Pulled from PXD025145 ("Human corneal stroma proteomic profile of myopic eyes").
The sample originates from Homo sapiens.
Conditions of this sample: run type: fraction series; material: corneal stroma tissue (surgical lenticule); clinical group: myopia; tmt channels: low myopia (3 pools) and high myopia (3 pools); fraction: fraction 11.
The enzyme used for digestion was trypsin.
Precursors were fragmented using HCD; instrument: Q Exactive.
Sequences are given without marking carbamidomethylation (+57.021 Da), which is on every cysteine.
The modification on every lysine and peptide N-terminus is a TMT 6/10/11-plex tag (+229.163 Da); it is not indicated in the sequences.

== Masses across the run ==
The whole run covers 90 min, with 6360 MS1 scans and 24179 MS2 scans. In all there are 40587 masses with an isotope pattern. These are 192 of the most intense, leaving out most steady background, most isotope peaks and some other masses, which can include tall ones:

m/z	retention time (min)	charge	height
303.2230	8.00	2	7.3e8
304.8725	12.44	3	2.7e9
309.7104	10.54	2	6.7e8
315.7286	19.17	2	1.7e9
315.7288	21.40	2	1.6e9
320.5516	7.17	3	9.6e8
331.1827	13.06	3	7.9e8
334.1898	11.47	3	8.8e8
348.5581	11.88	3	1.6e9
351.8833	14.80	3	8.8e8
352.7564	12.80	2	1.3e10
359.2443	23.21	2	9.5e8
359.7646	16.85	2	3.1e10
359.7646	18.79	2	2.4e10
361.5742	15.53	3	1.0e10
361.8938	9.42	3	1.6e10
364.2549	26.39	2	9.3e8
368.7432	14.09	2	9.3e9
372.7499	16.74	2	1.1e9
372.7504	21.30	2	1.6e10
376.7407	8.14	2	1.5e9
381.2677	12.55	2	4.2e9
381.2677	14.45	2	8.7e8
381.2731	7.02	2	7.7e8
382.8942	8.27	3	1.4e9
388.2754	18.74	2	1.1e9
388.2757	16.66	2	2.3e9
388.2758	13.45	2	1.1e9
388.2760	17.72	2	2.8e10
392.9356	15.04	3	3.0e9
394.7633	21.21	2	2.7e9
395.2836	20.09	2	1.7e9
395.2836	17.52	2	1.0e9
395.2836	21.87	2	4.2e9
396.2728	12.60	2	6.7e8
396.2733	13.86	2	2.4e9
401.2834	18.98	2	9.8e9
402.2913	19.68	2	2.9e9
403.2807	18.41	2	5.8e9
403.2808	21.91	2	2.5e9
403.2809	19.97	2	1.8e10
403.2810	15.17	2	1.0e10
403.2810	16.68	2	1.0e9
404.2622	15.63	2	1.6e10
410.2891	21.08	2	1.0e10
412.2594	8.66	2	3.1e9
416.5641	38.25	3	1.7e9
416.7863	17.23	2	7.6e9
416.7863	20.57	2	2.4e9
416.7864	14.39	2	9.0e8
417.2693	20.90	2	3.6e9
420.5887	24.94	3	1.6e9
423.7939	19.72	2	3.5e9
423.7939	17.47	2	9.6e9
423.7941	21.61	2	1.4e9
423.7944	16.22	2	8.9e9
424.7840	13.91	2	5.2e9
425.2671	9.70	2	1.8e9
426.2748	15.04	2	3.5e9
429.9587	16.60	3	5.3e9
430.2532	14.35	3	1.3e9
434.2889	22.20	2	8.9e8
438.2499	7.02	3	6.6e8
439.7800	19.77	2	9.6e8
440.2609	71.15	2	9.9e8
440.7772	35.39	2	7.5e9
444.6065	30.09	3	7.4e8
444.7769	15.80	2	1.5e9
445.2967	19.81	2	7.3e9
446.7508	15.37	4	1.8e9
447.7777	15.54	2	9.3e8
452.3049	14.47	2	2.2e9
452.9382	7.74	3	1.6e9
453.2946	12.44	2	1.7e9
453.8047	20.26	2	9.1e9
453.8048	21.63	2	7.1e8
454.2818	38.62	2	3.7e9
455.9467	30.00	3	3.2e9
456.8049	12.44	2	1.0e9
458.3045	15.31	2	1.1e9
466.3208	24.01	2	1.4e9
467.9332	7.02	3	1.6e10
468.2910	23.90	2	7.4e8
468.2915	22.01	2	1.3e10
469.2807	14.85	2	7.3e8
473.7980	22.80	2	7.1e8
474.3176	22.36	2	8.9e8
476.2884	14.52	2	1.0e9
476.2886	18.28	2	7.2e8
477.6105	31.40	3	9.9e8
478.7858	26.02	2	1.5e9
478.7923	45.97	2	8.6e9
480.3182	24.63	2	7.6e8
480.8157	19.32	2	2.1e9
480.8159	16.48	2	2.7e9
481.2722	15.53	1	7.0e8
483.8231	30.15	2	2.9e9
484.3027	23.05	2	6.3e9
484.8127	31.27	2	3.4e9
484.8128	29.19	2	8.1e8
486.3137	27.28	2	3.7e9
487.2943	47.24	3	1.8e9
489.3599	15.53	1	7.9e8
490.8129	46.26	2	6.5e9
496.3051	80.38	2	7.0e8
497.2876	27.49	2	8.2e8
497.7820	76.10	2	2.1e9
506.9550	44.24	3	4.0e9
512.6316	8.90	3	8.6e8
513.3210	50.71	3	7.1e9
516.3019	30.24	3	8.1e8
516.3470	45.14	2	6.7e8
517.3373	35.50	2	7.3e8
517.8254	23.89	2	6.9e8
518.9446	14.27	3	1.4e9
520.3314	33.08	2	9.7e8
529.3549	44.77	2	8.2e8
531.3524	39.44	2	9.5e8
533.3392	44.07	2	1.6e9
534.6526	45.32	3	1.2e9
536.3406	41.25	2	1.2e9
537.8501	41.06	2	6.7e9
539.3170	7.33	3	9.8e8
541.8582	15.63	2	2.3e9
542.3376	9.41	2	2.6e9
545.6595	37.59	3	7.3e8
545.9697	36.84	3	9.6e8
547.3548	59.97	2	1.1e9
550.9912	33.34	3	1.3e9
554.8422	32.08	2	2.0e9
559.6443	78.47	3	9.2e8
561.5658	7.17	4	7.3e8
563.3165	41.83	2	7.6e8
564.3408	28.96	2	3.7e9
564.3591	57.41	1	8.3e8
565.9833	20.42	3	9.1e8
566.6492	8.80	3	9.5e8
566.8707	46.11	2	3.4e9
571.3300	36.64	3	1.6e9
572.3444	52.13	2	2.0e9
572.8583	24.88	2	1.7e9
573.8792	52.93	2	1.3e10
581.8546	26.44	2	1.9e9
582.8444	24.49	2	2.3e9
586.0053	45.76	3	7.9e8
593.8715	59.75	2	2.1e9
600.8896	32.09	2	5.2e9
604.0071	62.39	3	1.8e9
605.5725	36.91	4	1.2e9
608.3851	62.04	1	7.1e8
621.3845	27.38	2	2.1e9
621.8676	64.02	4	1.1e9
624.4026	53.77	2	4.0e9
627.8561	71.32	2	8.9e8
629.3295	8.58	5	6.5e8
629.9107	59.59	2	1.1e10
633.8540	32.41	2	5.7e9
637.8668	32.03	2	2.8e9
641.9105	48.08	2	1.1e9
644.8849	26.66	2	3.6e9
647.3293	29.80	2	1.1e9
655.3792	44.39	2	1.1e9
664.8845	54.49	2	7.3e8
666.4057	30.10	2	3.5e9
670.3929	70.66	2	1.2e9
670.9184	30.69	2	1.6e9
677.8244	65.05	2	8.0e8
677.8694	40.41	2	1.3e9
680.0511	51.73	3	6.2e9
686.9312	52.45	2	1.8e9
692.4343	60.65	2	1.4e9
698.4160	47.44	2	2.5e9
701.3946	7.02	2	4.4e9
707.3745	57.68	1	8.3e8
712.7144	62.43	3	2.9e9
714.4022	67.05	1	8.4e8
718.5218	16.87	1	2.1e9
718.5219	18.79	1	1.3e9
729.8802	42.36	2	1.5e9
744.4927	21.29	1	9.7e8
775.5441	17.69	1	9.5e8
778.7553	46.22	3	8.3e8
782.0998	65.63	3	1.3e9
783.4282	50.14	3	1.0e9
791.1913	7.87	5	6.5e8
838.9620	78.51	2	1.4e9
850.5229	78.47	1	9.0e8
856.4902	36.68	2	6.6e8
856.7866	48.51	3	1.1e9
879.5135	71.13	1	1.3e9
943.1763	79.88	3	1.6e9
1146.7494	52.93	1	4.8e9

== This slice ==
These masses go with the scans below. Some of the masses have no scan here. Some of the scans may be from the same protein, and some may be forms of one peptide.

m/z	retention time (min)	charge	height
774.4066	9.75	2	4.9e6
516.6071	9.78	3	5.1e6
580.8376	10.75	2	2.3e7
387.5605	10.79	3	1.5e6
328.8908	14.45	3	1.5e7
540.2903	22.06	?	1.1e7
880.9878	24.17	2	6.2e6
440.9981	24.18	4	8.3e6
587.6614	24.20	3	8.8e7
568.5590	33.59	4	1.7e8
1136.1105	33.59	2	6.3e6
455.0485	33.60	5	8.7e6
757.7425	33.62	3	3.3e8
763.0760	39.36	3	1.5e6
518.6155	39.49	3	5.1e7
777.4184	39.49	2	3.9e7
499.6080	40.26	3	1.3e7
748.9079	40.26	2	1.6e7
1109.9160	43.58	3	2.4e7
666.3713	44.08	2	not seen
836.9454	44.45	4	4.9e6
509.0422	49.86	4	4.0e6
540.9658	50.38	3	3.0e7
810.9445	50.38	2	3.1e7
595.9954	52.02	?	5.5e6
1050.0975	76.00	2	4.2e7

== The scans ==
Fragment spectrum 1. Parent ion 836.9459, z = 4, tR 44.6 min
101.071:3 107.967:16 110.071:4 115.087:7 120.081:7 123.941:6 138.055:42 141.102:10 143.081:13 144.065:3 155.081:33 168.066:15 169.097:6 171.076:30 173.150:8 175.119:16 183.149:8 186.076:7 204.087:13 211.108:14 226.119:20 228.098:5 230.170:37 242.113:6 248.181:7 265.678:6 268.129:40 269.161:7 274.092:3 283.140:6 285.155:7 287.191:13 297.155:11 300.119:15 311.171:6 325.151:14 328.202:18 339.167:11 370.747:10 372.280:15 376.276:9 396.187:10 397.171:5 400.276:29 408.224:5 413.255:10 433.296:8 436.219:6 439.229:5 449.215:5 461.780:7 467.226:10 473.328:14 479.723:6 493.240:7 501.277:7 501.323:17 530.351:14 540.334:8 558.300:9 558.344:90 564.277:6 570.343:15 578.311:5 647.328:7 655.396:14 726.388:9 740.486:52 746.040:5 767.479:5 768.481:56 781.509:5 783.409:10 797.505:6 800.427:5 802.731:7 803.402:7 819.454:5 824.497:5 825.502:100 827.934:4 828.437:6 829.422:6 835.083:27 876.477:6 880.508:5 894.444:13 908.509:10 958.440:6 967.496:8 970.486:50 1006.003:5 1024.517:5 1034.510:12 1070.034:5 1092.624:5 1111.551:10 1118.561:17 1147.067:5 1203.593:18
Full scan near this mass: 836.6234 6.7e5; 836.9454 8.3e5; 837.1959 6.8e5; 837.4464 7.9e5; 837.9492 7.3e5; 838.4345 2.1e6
Proposed peptide: GDAGAPGAPGSQGAPGLQGMPGERGAAGLPGPK selected as M+3
Conf.: long shot
From: Collagen alpha-1(I) chain (COL1A1, P02452), if the peptide is right
Ion assignments: 101.071 is imm(Q), 230.170 is intact tag, 265.678 is y3 2+, 287.191 is b1, 370.747 is y5 2+, 376.276 is y1, 461.780 is y8-NH3 2+, 473.328 is y2, 530.351 is y3, 740.486 is y5, 797.505 is y6, 876.477 is y16 2+

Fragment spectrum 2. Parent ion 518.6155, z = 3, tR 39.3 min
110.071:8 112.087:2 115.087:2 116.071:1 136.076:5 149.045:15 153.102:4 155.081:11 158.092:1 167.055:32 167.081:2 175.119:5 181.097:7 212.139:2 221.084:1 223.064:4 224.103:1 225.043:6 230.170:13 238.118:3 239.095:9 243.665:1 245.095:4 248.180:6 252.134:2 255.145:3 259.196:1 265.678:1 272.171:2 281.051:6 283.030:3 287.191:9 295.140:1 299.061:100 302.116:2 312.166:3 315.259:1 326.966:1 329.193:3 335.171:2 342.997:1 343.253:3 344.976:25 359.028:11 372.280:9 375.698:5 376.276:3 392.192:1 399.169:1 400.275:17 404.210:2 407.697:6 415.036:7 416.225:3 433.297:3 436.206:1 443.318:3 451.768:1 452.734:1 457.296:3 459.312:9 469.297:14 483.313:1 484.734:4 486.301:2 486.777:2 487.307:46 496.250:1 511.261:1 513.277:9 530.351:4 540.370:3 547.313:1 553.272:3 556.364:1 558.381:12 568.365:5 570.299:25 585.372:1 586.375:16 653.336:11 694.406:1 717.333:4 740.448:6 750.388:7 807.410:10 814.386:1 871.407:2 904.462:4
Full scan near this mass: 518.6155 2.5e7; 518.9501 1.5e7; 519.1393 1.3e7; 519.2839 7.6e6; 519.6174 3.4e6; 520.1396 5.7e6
Proposed peptide: GISVPGPM[Oxidation]GPSGPR
Conf.: very likely
From: Collagen alpha-1(I) chain (COL1A1, P02452)
Ion assignments: 112.087 is imm(R-NH3), 158.092 is y1-NH3, 175.119 is y1, 230.170 is intact tag, 252.134 is internal PGP, 255.145 is y2-NH3, 259.196 is a1, 272.171 is y2, 287.191 is b1, 302.116 is internal GPM[Oxidation], 312.166 is y3-NH3, 329.193 is y3, 372.280 is a2, 375.698 is y8-CH4SO 2+, 399.169 is internal PGPM[Oxidation], 400.275 is b2, 404.210 is y9-CH4SO 2+, 407.697 is y8 2+, 416.225 is y4, 436.206 is y9 2+, 452.734 is y10-CH4SO 2+, 459.312 is a3, 469.297 is b3-H2O, 484.734 is y10 2+, 487.307 is b3, 496.250 is y5-NH3, 513.277 is y5, 553.272 is y6-NH3, 558.381 is a4, 568.365 is b4-H2O, 570.299 is y6, 586.375 is b4, 653.336 is y7-CH4SO, 717.333 is y7, 740.448 is b6, 750.388 is y8-CH4SO, 807.410 is y9-CH4SO, 814.386 is y8, 871.407 is y9, 904.462 is y10-CH4SO

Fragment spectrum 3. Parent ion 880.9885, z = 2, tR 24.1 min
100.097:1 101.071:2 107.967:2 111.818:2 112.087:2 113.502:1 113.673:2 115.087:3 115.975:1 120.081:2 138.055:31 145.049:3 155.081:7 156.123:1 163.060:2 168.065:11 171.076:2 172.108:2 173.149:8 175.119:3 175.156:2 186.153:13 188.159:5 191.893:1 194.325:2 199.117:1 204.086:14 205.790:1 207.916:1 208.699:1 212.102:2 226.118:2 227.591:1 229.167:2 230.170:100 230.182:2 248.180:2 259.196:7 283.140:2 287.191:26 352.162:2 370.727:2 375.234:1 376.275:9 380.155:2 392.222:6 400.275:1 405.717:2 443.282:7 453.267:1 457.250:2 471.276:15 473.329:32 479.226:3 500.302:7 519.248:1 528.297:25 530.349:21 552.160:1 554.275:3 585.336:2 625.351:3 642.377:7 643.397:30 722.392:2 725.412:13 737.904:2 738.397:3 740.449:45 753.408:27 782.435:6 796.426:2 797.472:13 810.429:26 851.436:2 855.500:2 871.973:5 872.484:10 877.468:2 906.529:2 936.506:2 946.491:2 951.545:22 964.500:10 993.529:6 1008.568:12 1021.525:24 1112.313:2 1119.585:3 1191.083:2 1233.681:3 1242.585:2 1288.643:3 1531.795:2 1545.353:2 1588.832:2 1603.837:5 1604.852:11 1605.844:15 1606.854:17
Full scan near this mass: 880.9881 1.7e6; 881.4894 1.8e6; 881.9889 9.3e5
Proposed peptide: GPSGPQGPGGPP[Oxidation]GPK
Conf.: likely
From: Collagen alpha-1(I) chain (COL1A1, P02452), if the peptide is right
Ion assignments: 101.071 is imm(Q), 155.081 is internal GP, 171.076 is internal P[Oxidation]G, 212.102 is internal GPG, 226.118 is internal PQ, 230.170 is intact tag, 259.196 is a1, 283.140 is internal GPQ, 287.191 is b1, 376.275 is y1, 443.282 is a3, 453.267 is b3-H2O, 471.276 is b3, 473.329 is y2, 479.226 is internal PGGPP[Oxidation]G, 500.302 is a4, 528.297 is b4, 530.349 is y3, 625.351 is b5, 643.397 is y4, 725.412 is a6, 740.449 is y5, 753.408 is b6, 782.435 is a7, 797.472 is y6, 810.429 is b7, 936.506 is a9, 946.491 is b9-H2O, 951.545 is y8, 964.500 is b9, 993.529 is a10, 1008.568 is y9, 1021.525 is b10, 1233.681 is y11, 1288.643 is b13

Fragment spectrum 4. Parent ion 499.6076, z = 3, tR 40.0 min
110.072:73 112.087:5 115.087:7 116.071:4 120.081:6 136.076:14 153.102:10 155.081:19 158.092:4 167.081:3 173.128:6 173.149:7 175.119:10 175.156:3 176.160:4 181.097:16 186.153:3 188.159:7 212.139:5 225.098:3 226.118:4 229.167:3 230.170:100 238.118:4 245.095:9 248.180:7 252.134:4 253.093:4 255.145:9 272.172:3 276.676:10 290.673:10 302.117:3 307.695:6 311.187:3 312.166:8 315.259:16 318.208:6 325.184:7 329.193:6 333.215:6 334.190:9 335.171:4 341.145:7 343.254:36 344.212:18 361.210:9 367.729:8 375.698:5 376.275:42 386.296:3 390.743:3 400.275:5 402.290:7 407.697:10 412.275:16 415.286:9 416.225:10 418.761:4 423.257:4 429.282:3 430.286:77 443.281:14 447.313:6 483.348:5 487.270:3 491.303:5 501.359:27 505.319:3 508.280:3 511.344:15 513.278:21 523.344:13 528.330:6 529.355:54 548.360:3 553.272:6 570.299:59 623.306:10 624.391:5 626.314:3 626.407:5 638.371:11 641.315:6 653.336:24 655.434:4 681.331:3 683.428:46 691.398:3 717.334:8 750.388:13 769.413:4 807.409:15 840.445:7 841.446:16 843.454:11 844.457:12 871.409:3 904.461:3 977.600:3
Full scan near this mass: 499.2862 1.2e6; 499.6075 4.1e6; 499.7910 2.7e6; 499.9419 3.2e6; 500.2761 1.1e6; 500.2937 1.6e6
Relative to scan 2, the neutral mass is about 57.02 Da lighter. Recurring here: that scan's y2, y3, y4, y5, y6, y7, y8 2+ and y9. Shifted by that mass: that scan's b2 to 343.254 (b1 here), b3 to 430.286 (b2 here), b4 to 529.355 (b3 here), b6 to 683.428 (b5 here).
Proposed peptide: ISVPGPM[Oxidation]GPSGPR
Conf.: near certain
From: Collagen alpha-1(I) chain (COL1A1, P02452)
Ion assignments: 112.087 is imm(R-NH3), 158.092 is y1-NH3, 175.119 is y1, 230.170 is intact tag, 252.134 is internal PGP, 255.145 is y2-NH3, 272.172 is y2, 302.117 is internal GPM[Oxidation], 312.166 is y3-NH3, 315.259 is a1, 329.193 is y3, 343.254 is b1, 375.698 is y8-CH4SO 2+, 402.290 is a2, 407.697 is y8 2+, 412.275 is b2-H2O, 416.225 is y4, 430.286 is b2, 501.359 is a3, 511.344 is b3-H2O, 513.278 is y5, 529.355 is b3, 553.272 is y6-NH3, 570.299 is y6, 626.407 is b4, 653.336 is y7-CH4SO, 655.434 is a5, 683.428 is b5, 717.334 is y7, 750.388 is y8-CH4SO, 807.409 is y9-CH4SO, 871.409 is y9, 904.461 is y10-CH4SO

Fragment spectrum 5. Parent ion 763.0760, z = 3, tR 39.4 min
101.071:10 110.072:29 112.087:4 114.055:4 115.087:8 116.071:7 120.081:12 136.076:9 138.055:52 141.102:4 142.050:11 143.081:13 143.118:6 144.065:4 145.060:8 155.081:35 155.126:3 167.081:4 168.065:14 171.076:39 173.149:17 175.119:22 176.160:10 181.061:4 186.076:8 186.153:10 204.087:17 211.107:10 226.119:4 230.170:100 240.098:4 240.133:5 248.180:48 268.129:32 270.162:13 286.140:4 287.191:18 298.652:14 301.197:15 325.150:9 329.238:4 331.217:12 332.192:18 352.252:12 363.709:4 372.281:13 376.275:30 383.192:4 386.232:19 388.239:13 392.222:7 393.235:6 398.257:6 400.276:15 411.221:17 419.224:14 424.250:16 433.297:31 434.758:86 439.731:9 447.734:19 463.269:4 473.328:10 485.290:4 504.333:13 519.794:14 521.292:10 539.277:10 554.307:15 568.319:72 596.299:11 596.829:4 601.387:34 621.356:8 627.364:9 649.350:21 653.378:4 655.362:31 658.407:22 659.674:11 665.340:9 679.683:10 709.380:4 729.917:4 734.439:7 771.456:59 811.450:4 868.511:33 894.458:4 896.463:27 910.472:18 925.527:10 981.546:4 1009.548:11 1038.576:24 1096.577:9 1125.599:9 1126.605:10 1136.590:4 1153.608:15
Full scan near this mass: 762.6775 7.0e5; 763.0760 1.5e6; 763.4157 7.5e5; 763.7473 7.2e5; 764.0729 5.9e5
Proposed peptide: VGPP[Oxidation]GP[Oxidation]SGNAGPP[Oxidation]GPP[Oxidation]GPAGK
Conf.: likely
From: Collagen alpha-1(I) chain (COL1A1, P02452), if the peptide is right
Ion assignments: 226.119 is internal AGP, 230.170 is intact tag, 268.129 is internal GPP[Oxidation], 301.197 is y4 2+, 325.150 is internal GPP[Oxidation]G, 329.238 is b1, 376.275 is y1, 386.232 is y6 2+, 433.297 is y2, 434.758 is y7 2+, 463.269 is y8 2+, 504.333 is y3, 519.794 is y9 2+, 568.319 is y10 2+, 596.829 is y11 2+, 601.387 is y4, 653.378 is b5, 658.407 is y5, 771.456 is y6, 868.511 is y7, 925.527 is y8, 1038.576 is y9

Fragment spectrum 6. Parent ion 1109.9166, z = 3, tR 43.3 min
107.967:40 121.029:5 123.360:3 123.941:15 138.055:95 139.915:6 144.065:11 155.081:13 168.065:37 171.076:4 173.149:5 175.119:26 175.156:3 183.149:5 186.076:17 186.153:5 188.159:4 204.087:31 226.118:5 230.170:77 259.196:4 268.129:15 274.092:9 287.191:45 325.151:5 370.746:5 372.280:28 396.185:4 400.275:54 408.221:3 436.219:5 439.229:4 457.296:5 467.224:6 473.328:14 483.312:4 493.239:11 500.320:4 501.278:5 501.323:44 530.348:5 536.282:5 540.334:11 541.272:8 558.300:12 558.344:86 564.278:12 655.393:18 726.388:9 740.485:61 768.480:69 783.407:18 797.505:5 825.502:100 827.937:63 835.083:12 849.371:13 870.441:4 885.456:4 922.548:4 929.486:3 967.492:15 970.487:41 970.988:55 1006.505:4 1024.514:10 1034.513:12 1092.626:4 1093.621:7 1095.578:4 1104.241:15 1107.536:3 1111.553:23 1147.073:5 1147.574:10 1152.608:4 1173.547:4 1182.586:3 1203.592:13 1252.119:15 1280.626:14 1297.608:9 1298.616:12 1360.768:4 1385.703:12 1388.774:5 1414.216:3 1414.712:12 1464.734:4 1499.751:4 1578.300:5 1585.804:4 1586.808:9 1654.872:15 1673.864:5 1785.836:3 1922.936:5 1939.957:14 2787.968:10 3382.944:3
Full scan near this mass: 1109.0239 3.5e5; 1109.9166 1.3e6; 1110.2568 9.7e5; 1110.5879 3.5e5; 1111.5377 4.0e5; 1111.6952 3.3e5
Proposed peptide: GLTGPIGPP[Oxidation]GPAGAP[Oxidation]GDKGESGPSGPAGPTGAR
Conf.: likely
From: Collagen alpha-1(I) chain (COL1A1, P02452), if the peptide is right
Ion assignments: 155.081 is internal GP, 171.076 is internal P[Oxidation]G, 175.119 is y1, 226.118 is internal GPA, 230.170 is intact tag, 259.196 is a1, 268.129 is internal GPP[Oxidation], 287.191 is b1, 325.151 is internal GPP[Oxidation]G, 372.280 is a2, 396.185 is internal P[Oxidation]GPAG, 400.275 is b2, 436.219 is internal PP[Oxidation]GPA, 467.224 is internal P[Oxidation]GPAGA, 473.328 is a3, 483.312 is b3-H2O, 493.239 is internal PP[Oxidation]GPAG, 501.278 is y5, 501.323 is b3, 530.348 is a4, 540.334 is b4-H2O, 541.272 is y6-NH3, 558.300 is y6, 558.344 is b4, 655.393 is b5, 726.388 is y8, 740.485 is a6, 768.480 is b6, 783.407 is y9, 797.505 is a7, 825.502 is b7, 827.937 is y16 2+, 870.441 is y10, 885.456 is y17 2+, 922.548 is b8, 967.492 is y11, 970.487 is y19 2+, 970.988 is y19 2+ iso1, 1006.505 is y12-H2O, 1024.514 is y12, 1034.513 is y21 2+, 1092.626 is b10, 1104.241 is p-NH3 3+, 1111.553 is y13, 1147.073 is y24 2+, 1147.574 is y24 2+ iso1, 1152.608 is b21 2+, 1203.592 is y25 2+, 1252.119 is y26 2+, 1280.626 is y27 2+, 1297.608 is y15, 1298.616 is y15 iso1, 1360.768 is a14, 1388.774 is b14, 1414.216 is b28 2+, 1464.734 is y31 2+, 1654.872 is y16, 1673.864 is b17, 1922.936 is y19-NH3, 1939.957 is y19

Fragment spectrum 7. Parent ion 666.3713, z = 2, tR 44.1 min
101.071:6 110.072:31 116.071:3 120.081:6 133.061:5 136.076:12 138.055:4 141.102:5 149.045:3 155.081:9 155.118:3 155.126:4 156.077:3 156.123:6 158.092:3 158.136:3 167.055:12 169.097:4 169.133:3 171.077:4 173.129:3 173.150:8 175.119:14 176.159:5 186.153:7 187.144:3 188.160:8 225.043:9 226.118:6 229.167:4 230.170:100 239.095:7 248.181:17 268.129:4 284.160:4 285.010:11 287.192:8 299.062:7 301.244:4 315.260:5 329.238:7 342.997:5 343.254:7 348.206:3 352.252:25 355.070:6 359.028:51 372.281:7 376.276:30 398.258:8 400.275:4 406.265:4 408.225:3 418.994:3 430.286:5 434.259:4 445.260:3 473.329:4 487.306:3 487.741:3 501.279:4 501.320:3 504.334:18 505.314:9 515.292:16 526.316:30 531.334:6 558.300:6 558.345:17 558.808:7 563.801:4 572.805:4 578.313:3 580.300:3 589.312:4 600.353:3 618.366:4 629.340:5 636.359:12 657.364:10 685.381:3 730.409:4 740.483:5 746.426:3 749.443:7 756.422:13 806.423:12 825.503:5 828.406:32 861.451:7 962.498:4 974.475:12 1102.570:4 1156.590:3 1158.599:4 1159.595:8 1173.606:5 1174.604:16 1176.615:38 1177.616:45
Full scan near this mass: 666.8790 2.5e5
Proposed peptide: GFSGLDGAK, carrying a sodium ion in place of a proton (+21.982 Da) at an undetermined site
Conf.: toss-up
From: Collagen alpha-1(I) chain (COL1A1, P02452), if the peptide is right
Ion assignments: 120.081 is imm(F), 230.170 is intact tag, 287.192 is b1, 376.276 is y1, 406.265 is a2, 430.286 is y2-NH3, 434.259 is b2, 487.306 is y3-NH3, 504.334 is y3, 578.313 is b4, 657.364 is p-H2O 2+, 828.406 is b6

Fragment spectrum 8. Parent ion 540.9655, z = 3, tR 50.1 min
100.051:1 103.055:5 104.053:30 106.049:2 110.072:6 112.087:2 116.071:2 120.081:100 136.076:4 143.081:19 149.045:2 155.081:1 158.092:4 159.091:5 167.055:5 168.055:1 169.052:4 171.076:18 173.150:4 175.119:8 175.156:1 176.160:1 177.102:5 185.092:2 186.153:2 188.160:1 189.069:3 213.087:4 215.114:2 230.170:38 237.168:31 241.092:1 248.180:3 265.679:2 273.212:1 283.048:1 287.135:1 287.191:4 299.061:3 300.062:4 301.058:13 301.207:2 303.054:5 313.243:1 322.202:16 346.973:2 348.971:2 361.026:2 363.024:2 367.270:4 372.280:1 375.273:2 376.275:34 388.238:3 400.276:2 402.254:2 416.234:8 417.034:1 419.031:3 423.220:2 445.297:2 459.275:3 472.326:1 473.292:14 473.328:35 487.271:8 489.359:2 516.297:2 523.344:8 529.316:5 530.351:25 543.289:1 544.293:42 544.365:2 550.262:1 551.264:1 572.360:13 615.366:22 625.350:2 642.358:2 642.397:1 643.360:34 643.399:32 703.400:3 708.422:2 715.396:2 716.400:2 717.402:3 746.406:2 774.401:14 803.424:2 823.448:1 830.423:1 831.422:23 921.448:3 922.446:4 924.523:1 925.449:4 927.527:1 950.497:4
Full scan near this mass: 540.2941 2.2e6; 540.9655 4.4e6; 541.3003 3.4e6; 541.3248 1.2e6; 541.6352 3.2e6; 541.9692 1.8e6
Proposed peptide: GQ[Deamidated]AGVMGFP[Oxidation]GPK
Conf.: near certain
From: Collagen alpha-1(I) chain (COL1A1, P02452)
Ion assignments: 104.053 is imm(M), 120.081 is imm(F), 143.081 is internal P[Oxidation]G-CO, 155.081 is internal GP, 171.076 is internal P[Oxidation]G, 189.069 is internal MG, 230.170 is intact tag, 237.168 is y2 2+, 265.679 is y3 2+, 287.191 is b1, 322.202 is y4 2+, 376.275 is y1, 388.238 is a2, 416.234 is b2, 459.275 is a3, 473.328 is y2, 487.271 is b3, 516.297 is a4, 530.351 is y3, 544.293 is b4, 615.366 is a5, 625.350 is b5-H2O, 643.360 is b5, 643.399 is y4, 746.406 is a6, 774.401 is b6, 803.424 is a7, 831.422 is b7

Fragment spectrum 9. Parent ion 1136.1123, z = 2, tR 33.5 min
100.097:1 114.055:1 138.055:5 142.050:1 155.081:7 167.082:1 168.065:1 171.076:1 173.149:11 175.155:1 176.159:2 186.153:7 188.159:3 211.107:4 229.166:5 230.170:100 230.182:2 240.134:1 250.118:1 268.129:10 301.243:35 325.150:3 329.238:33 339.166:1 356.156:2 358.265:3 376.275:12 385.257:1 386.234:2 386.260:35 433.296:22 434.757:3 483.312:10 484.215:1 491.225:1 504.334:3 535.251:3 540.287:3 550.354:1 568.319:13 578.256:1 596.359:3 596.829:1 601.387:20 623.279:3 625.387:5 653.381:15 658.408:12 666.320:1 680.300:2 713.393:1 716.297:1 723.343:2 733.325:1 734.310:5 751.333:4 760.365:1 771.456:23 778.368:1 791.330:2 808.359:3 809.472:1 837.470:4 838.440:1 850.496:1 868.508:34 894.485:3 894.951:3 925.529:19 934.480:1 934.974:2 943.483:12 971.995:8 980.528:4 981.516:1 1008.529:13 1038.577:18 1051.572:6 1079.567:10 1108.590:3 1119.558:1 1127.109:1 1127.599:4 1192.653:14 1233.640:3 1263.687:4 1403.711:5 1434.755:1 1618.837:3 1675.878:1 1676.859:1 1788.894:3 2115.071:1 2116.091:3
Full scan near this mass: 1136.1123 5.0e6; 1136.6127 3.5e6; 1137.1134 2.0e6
Proposed peptide: VGPP[Oxidation]GPSGNAGPP[Oxidation]GPP[Oxidation]GPAGK
Conf.: very likely
From: Collagen alpha-1(I) chain (COL1A1, P02452)
Ion assignments: 155.081 is internal GP, 171.076 is internal P[Oxidation]G, 211.107 is internal PP[Oxidation], 230.170 is intact tag, 268.129 is internal GPP[Oxidation], 301.243 is a1, 325.150 is internal GPP[Oxidation]G, 329.238 is b1, 339.166 is internal AGPP[Oxidation], 356.156 is internal PSGN, 358.265 is a2, 376.275 is y1, 386.260 is b2, 433.296 is y2, 483.312 is b3, 484.215 is internal PSGNAG, 504.334 is y3, 535.251 is internal PP[Oxidation]GPP[Oxidation]G, 568.319 is y10 2+, 596.359 is b4, 596.829 is y11 2+, 601.387 is y4, 625.387 is a5, 653.381 is b5, 658.408 is y5, 771.456 is y6, 809.472 is a7, 837.470 is b7, 838.440 is y17 2+, 868.508 is y7, 894.485 is b8, 894.951 is y18 2+, 925.529 is y8, 934.480 is y19-H2O 2+, 934.974 is y19-NH3 2+, 943.483 is y19 2+, 971.995 is y20 2+, 1008.529 is b9, 1038.577 is y9, 1051.572 is a10, 1079.567 is b10, 1119.558 is b11-NH3, 1127.109 is p-H2O 2+, 1127.599 is p-NH3 2+, 1192.653 is y11, 1233.640 is b12, 1263.687 is y12, 1403.711 is b14, 1434.755 is y14, 1618.837 is y16, 1788.894 is y18

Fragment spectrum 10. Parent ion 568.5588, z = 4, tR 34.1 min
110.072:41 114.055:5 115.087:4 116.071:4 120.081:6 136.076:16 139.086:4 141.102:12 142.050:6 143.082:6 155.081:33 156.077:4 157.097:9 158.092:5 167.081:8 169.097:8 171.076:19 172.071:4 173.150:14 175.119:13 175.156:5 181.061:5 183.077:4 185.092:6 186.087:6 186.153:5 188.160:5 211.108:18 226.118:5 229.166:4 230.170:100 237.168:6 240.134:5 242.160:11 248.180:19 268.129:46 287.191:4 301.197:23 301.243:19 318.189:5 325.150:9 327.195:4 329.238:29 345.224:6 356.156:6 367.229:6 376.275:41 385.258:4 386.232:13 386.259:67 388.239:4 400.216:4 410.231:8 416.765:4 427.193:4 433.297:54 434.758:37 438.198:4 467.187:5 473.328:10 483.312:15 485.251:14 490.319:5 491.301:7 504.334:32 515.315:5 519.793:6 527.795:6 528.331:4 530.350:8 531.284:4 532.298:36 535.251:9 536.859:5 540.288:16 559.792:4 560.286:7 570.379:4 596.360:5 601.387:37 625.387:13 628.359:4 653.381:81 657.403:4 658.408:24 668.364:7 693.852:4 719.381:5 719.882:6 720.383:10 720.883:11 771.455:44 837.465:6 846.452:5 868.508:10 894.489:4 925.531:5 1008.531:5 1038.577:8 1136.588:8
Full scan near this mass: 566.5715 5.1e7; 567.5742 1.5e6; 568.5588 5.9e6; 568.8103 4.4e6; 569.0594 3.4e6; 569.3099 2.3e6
Same neutral mass as scan 9, in a different charge state. Recurring here: scan 9's y2, y3, y4, y5, y6, y7, y8 and y9.
Proposed peptide: VGPP[Oxidation]GPSGNAGPP[Oxidation]GPP[Oxidation]GPAGK
Conf.: very likely
From: Collagen alpha-1(I) chain (COL1A1, P02452)
Ion assignments: 141.102 is internal PA-CO, 143.082 is internal P[Oxidation]G-CO, 155.081 is internal GP, 157.097 is internal PS-CO, 158.092 is internal NA-CO, 167.081 is internal PS-H2O, 169.097 is internal PA, 171.076 is internal P[Oxidation]G, 172.071 is internal GN, 185.092 is internal PS, 186.087 is internal NA, 211.108 is internal PP[Oxidation], 226.118 is internal AGP, 230.170 is intact tag, 268.129 is internal GPP[Oxidation], 301.197 is y4 2+, 301.243 is a1, 325.150 is internal GPP[Oxidation]G, 329.238 is b1, 356.156 is internal PSGN, 376.275 is y1, 386.232 is y6 2+, 386.259 is b2, 427.193 is internal PSGNA, 433.297 is y2, 434.758 is y7 2+, 438.198 is internal P[Oxidation]GPP[Oxidation]G, 483.312 is b3, 504.334 is y3, 519.793 is y9 2+, 535.251 is internal PP[Oxidation]GPP[Oxidation]G, 596.360 is b4, 601.387 is y4, 625.387 is a5, 653.381 is b5, 658.408 is y5, 771.455 is y6, 837.465 is b7, 868.508 is y7, 894.489 is b8, 925.531 is y8, 1008.531 is b9, 1038.577 is y9, 1136.588 is b11

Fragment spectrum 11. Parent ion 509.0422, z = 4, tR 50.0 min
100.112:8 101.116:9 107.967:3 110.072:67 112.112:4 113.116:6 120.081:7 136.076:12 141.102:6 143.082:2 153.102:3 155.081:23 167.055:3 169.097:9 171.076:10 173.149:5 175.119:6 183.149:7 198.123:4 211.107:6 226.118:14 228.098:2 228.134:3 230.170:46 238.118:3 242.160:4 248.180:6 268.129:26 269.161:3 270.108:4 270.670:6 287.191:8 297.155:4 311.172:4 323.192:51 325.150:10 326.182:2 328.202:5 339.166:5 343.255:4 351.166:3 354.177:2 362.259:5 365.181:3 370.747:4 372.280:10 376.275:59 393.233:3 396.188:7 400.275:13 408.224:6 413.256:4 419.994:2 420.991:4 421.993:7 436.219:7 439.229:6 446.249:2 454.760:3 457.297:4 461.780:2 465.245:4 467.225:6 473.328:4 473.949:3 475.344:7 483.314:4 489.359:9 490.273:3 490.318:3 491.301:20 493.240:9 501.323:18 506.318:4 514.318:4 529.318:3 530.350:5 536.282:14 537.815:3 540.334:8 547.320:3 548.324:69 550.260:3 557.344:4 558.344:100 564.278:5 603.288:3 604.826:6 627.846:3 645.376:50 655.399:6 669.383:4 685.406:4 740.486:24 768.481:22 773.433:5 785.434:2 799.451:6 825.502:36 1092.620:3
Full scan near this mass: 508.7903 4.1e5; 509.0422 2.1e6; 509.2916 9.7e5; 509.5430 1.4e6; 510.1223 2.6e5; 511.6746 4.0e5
Proposed peptide: GLTGPIGPP[Oxidation]GPAGAPGDK
Conf.: likely
From: Collagen alpha-1(I) chain (COL1A1, P02452), if the peptide is right
Ion assignments: 141.102 is internal PA-CO, 143.082 is internal P[Oxidation]G-CO, 155.081 is internal GP, 169.097 is internal PA, 171.076 is internal P[Oxidation]G, 211.107 is internal PP[Oxidation], 226.118 is internal GPA, 230.170 is intact tag, 268.129 is internal GPP[Oxidation], 270.108 is internal PGD, 287.191 is b1, 297.155 is internal PAGA, 323.192 is y4 2+, 325.150 is internal GPP[Oxidation]G, 339.166 is internal P[Oxidation]GPA, 365.181 is internal PP[Oxidation]GP, 372.280 is a2, 376.275 is y1, 396.188 is internal P[Oxidation]GPAG, 400.275 is b2, 436.219 is internal PP[Oxidation]GPA, 467.225 is internal P[Oxidation]GPAGA, 473.328 is a3, 483.314 is b3-H2O, 491.301 is y2, 493.240 is internal PP[Oxidation]GPAG, 501.323 is b3, 530.350 is a4, 540.334 is b4-H2O, 548.324 is y3, 558.344 is b4, 604.826 is y11 2+, 645.376 is y4, 655.399 is b5, 740.486 is a6, 768.481 is b6, 773.433 is y6, 825.502 is b7, 1092.620 is b10

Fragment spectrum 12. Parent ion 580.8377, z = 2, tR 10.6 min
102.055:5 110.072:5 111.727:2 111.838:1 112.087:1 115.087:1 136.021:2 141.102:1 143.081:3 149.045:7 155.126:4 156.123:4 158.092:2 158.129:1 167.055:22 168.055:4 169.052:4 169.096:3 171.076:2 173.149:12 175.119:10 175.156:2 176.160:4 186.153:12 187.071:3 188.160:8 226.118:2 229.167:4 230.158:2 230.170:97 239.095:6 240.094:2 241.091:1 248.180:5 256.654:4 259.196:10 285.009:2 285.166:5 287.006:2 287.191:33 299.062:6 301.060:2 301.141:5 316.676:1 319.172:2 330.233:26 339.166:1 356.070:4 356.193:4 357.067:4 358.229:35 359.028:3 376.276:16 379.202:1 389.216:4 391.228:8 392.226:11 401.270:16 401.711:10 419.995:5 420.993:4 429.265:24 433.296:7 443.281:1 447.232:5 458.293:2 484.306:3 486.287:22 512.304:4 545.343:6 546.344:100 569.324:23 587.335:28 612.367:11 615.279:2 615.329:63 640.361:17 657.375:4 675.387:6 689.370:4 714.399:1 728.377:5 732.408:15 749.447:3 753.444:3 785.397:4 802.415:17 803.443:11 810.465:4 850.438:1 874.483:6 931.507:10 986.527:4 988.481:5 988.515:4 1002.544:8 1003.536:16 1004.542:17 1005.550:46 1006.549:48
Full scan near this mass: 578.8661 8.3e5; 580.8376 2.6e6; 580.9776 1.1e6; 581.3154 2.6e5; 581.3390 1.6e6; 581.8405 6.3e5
Proposed peptide: GAAGEP[Oxidation]GK
Conf.: very likely
From: Collagen alpha-1(I) chain (COL1A1, P02452)
Ion assignments: 102.055 is imm(E), 230.170 is intact tag, 259.196 is a1, 287.191 is b1, 330.233 is a2, 358.229 is b2, 376.276 is y1, 401.270 is a3, 429.265 is b3, 433.296 is y2, 458.293 is a4, 486.287 is b4, 546.344 is y3, 587.335 is a5, 615.329 is b5, 657.375 is y4-H2O, 675.387 is y4, 714.399 is y5-H2O, 728.377 is b6, 732.408 is y5, 785.397 is b7, 803.443 is y6, 874.483 is y7

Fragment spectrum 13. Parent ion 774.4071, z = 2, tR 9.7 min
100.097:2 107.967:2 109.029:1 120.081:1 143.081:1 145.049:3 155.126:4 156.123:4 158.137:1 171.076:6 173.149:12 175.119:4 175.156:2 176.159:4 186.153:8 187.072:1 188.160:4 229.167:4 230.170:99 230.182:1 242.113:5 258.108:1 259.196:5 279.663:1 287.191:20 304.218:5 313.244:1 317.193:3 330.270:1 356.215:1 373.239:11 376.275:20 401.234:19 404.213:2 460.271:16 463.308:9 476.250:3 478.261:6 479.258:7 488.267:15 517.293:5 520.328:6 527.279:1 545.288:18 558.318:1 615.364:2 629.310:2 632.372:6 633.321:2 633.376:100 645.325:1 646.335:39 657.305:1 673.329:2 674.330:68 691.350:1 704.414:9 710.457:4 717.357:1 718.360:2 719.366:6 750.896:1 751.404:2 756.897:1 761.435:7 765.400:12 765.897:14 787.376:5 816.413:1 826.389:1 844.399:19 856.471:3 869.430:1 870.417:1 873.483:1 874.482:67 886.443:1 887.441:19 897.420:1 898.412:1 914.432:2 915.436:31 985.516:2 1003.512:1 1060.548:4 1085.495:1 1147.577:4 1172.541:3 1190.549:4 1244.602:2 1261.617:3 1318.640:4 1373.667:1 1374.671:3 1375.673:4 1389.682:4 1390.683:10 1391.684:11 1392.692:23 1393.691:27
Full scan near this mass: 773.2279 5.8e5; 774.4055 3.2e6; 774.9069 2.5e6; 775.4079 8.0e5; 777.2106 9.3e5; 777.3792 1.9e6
Proposed peptide: GNSGEP[Oxidation]GAP[Oxidation]GSK
Conf.: very likely
From: Collagen alpha-1(I) chain (COL1A1, P02452)
Ion assignments: 143.081 is internal P[Oxidation]G-CO, 171.076 is internal P[Oxidation]G, 187.072 is internal GE, 230.170 is intact tag, 242.113 is internal P[Oxidation]GA, 258.108 is internal P[Oxidation]GS, 259.196 is a1, 287.191 is b1, 373.239 is a2, 376.275 is y1, 401.234 is b2, 460.271 is a3, 463.308 is y2, 488.267 is b3, 517.293 is a4, 520.328 is y3, 527.279 is b4-H2O, 545.288 is b4, 615.364 is y4-H2O, 633.376 is y4, 646.335 is a5, 657.305 is b5-NH3, 674.330 is b5, 704.414 is y5, 761.435 is y6, 765.400 is p-H2O 2+, 765.897 is p-NH3 2+, 787.376 is b6, 826.389 is b7-H2O, 844.399 is b7, 856.471 is y7-H2O, 874.482 is y7, 887.441 is a8, 897.420 is b8-H2O, 898.412 is b8-NH3, 915.436 is b8, 985.516 is y8-H2O, 1060.548 is y9, 1085.495 is b10, 1147.577 is y10, 1172.541 is b11, 1244.602 is y11-NH3, 1261.617 is y11

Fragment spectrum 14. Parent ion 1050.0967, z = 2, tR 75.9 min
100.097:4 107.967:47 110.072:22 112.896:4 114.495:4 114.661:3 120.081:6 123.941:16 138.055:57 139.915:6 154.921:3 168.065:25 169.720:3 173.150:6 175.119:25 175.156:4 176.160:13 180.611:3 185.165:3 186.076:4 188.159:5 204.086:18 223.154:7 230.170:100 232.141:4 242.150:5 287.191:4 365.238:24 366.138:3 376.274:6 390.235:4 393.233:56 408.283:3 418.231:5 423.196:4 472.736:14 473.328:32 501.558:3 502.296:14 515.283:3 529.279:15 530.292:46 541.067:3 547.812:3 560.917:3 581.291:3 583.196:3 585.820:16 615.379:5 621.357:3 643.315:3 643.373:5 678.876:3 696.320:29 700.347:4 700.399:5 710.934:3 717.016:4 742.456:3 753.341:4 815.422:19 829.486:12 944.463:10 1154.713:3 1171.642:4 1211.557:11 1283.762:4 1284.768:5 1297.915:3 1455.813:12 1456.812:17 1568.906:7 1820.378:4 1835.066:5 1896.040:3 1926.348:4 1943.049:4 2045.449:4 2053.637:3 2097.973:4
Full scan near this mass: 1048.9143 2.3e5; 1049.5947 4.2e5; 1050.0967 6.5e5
Proposed peptide: not identified

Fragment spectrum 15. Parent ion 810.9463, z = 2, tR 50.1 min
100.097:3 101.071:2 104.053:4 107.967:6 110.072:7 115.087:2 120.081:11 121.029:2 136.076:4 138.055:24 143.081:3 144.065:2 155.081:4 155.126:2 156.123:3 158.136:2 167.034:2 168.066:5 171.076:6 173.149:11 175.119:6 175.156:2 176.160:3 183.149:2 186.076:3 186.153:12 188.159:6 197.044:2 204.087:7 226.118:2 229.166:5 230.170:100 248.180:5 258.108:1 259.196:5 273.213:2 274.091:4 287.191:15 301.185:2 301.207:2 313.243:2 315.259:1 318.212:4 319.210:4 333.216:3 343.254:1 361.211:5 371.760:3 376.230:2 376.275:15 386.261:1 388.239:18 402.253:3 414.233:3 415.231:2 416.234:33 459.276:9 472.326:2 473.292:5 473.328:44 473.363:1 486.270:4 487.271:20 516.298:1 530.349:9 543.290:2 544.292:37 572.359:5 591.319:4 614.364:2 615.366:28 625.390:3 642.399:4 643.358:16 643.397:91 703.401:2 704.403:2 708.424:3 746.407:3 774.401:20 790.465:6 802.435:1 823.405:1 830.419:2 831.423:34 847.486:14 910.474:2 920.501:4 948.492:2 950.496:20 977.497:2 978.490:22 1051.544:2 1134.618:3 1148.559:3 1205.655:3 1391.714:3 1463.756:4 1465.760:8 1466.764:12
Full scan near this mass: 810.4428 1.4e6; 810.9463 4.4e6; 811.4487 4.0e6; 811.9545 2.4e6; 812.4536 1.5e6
The same neutral mass as scan 8, at another charge and at about the same time. Shared peaks include scan 8's b4, b5, b6, b7, y1, y2, y3 and y4.
Proposed peptide: GQ[Deamidated]AGVMGFP[Oxidation]GPK
Conf.: near certain
From: Collagen alpha-1(I) chain (COL1A1, P02452)
Ion assignments: 104.053 is imm(M), 120.081 is imm(F), 143.081 is internal P[Oxidation]G-CO, 155.081 is internal GP, 171.076 is internal P[Oxidation]G, 230.170 is intact tag, 258.108 is internal Q[Deamidated]AG, 259.196 is a1, 287.191 is b1, 376.275 is y1, 388.239 is a2, 416.234 is b2, 459.276 is a3, 473.328 is y2, 487.271 is b3, 516.298 is a4, 530.349 is y3, 544.292 is b4, 615.366 is a5, 625.390 is y4-H2O, 643.358 is b5, 643.397 is y4, 746.407 is a6, 774.401 is b6, 790.465 is y5, 802.435 is p-NH3 2+, 831.423 is b7, 847.486 is y6, 950.496 is a8, 978.490 is b8, 1134.618 is y9, 1148.559 is b10, 1205.655 is y10

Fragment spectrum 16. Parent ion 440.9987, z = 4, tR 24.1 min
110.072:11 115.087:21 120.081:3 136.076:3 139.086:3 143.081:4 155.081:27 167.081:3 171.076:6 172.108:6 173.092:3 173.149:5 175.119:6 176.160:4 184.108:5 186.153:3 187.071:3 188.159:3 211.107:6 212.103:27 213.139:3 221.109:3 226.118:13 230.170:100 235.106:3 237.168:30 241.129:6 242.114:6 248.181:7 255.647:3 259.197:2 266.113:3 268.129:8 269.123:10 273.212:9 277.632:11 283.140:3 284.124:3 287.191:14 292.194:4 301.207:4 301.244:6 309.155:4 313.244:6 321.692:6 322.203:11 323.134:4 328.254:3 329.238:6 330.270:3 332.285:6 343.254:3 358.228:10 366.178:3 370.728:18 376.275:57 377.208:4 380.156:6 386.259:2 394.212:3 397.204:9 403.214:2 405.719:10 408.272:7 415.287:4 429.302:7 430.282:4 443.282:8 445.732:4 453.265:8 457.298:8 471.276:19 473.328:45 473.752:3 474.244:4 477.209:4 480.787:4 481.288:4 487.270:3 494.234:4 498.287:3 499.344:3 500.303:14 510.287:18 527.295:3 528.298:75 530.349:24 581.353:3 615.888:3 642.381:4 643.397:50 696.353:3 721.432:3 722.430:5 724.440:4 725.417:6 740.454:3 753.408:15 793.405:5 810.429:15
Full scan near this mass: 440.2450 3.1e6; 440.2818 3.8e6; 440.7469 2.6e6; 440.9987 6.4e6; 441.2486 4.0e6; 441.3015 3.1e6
Proposed peptide: GPSGPQGPGGPP[Oxidation]GPK
Conf.: very likely
From: Collagen alpha-1(I) chain (COL1A1, P02452)
Ion assignments: 143.081 is internal P[Oxidation]G-CO, 155.081 is internal GP, 171.076 is internal P[Oxidation]G, 211.107 is internal PP[Oxidation], 212.103 is internal GPG, 226.118 is internal PQ, 230.170 is intact tag, 237.168 is y2 2+, 242.114 is internal PSG, 259.197 is a1, 268.129 is internal GPP[Oxidation], 269.123 is internal GPGG, 283.140 is internal GPQ, 287.191 is b1, 309.155 is internal PGGP, 322.203 is y4 2+, 370.728 is y5 2+, 376.275 is y1, 443.282 is a3, 453.265 is b3-H2O, 471.276 is b3, 473.328 is y2, 494.234 is internal PQGPGG, 500.303 is a4, 510.287 is b4-H2O, 528.298 is b4, 530.349 is y3, 643.397 is y4, 725.417 is a6, 740.454 is y5, 753.408 is b6, 793.405 is b7-NH3, 810.429 is b7

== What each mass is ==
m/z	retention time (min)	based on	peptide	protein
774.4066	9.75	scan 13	GNSGEP[Oxidation]GAP[Oxidation]GSK	COL1A1
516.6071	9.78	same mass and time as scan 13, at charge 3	GNSGEP[Oxidation]GAP[Oxidation]GSK	COL1A1
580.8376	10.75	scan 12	GAAGEP[Oxidation]GK	COL1A1
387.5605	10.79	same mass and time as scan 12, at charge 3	GAAGEP[Oxidation]GK	COL1A1
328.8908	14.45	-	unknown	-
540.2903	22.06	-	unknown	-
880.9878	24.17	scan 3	GPSGPQGPGGPP[Oxidation]GPK (uncertain)	COL1A1, if the peptide is right
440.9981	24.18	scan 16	GPSGPQGPGGPP[Oxidation]GPK	COL1A1
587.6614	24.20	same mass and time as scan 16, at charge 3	GPSGPQGPGGPP[Oxidation]GPK	COL1A1
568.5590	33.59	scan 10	VGPP[Oxidation]GPSGNAGPP[Oxidation]GPP[Oxidation]GPAGK	COL1A1
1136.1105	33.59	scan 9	VGPP[Oxidation]GPSGNAGPP[Oxidation]GPP[Oxidation]GPAGK	COL1A1
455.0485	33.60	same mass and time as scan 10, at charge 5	VGPP[Oxidation]GPSGNAGPP[Oxidation]GPP[Oxidation]GPAGK	COL1A1
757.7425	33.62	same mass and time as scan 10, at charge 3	VGPP[Oxidation]GPSGNAGPP[Oxidation]GPP[Oxidation]GPAGK	COL1A1
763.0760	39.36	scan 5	VGPP[Oxidation]GP[Oxidation]SGNAGPP[Oxidation]GPP[Oxidation]GPAGK (uncertain)	COL1A1, if the peptide is right
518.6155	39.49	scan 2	GISVPGPM[Oxidation]GPSGPR	COL1A1
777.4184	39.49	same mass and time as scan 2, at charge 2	GISVPGPM[Oxidation]GPSGPR	COL1A1
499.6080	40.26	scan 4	ISVPGPM[Oxidation]GPSGPR	COL1A1
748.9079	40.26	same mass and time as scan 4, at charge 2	ISVPGPM[Oxidation]GPSGPR	COL1A1
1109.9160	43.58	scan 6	GLTGPIGPP[Oxidation]GPAGAP[Oxidation]GDKGESGPSGPAGPTGAR (uncertain)	COL1A1, if the peptide is right
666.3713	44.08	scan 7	GFSGLDGAK with a sodium ion in place of a proton (+21.982 Da) (unlocalised) (only a guess)	COL1A1, if the peptide is right
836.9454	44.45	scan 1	GDAGAPGAPGSQGAPGLQGMPGERGAAGLPGPK selected as M+3 (only a guess)	COL1A1, if the peptide is right
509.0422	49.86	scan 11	GLTGPIGPP[Oxidation]GPAGAPGDK (uncertain)	COL1A1, if the peptide is right
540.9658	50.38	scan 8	GQ[Deamidated]AGVMGFP[Oxidation]GPK	COL1A1
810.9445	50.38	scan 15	GQ[Deamidated]AGVMGFP[Oxidation]GPK	COL1A1
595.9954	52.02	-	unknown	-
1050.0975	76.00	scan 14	unknown	-

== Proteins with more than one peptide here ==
- Scans 2, 4, 8, 9, 10, 12, 13, 15 and 16: 7 peptides of Collagen alpha-1(I) chain (COL1A1, P02452). These scans cover residues 174-187, 416-442, 575-594 and 883-903 of its 1464 residues. Scans 1, 3, 5, 6, 7 and 11 may belong here too.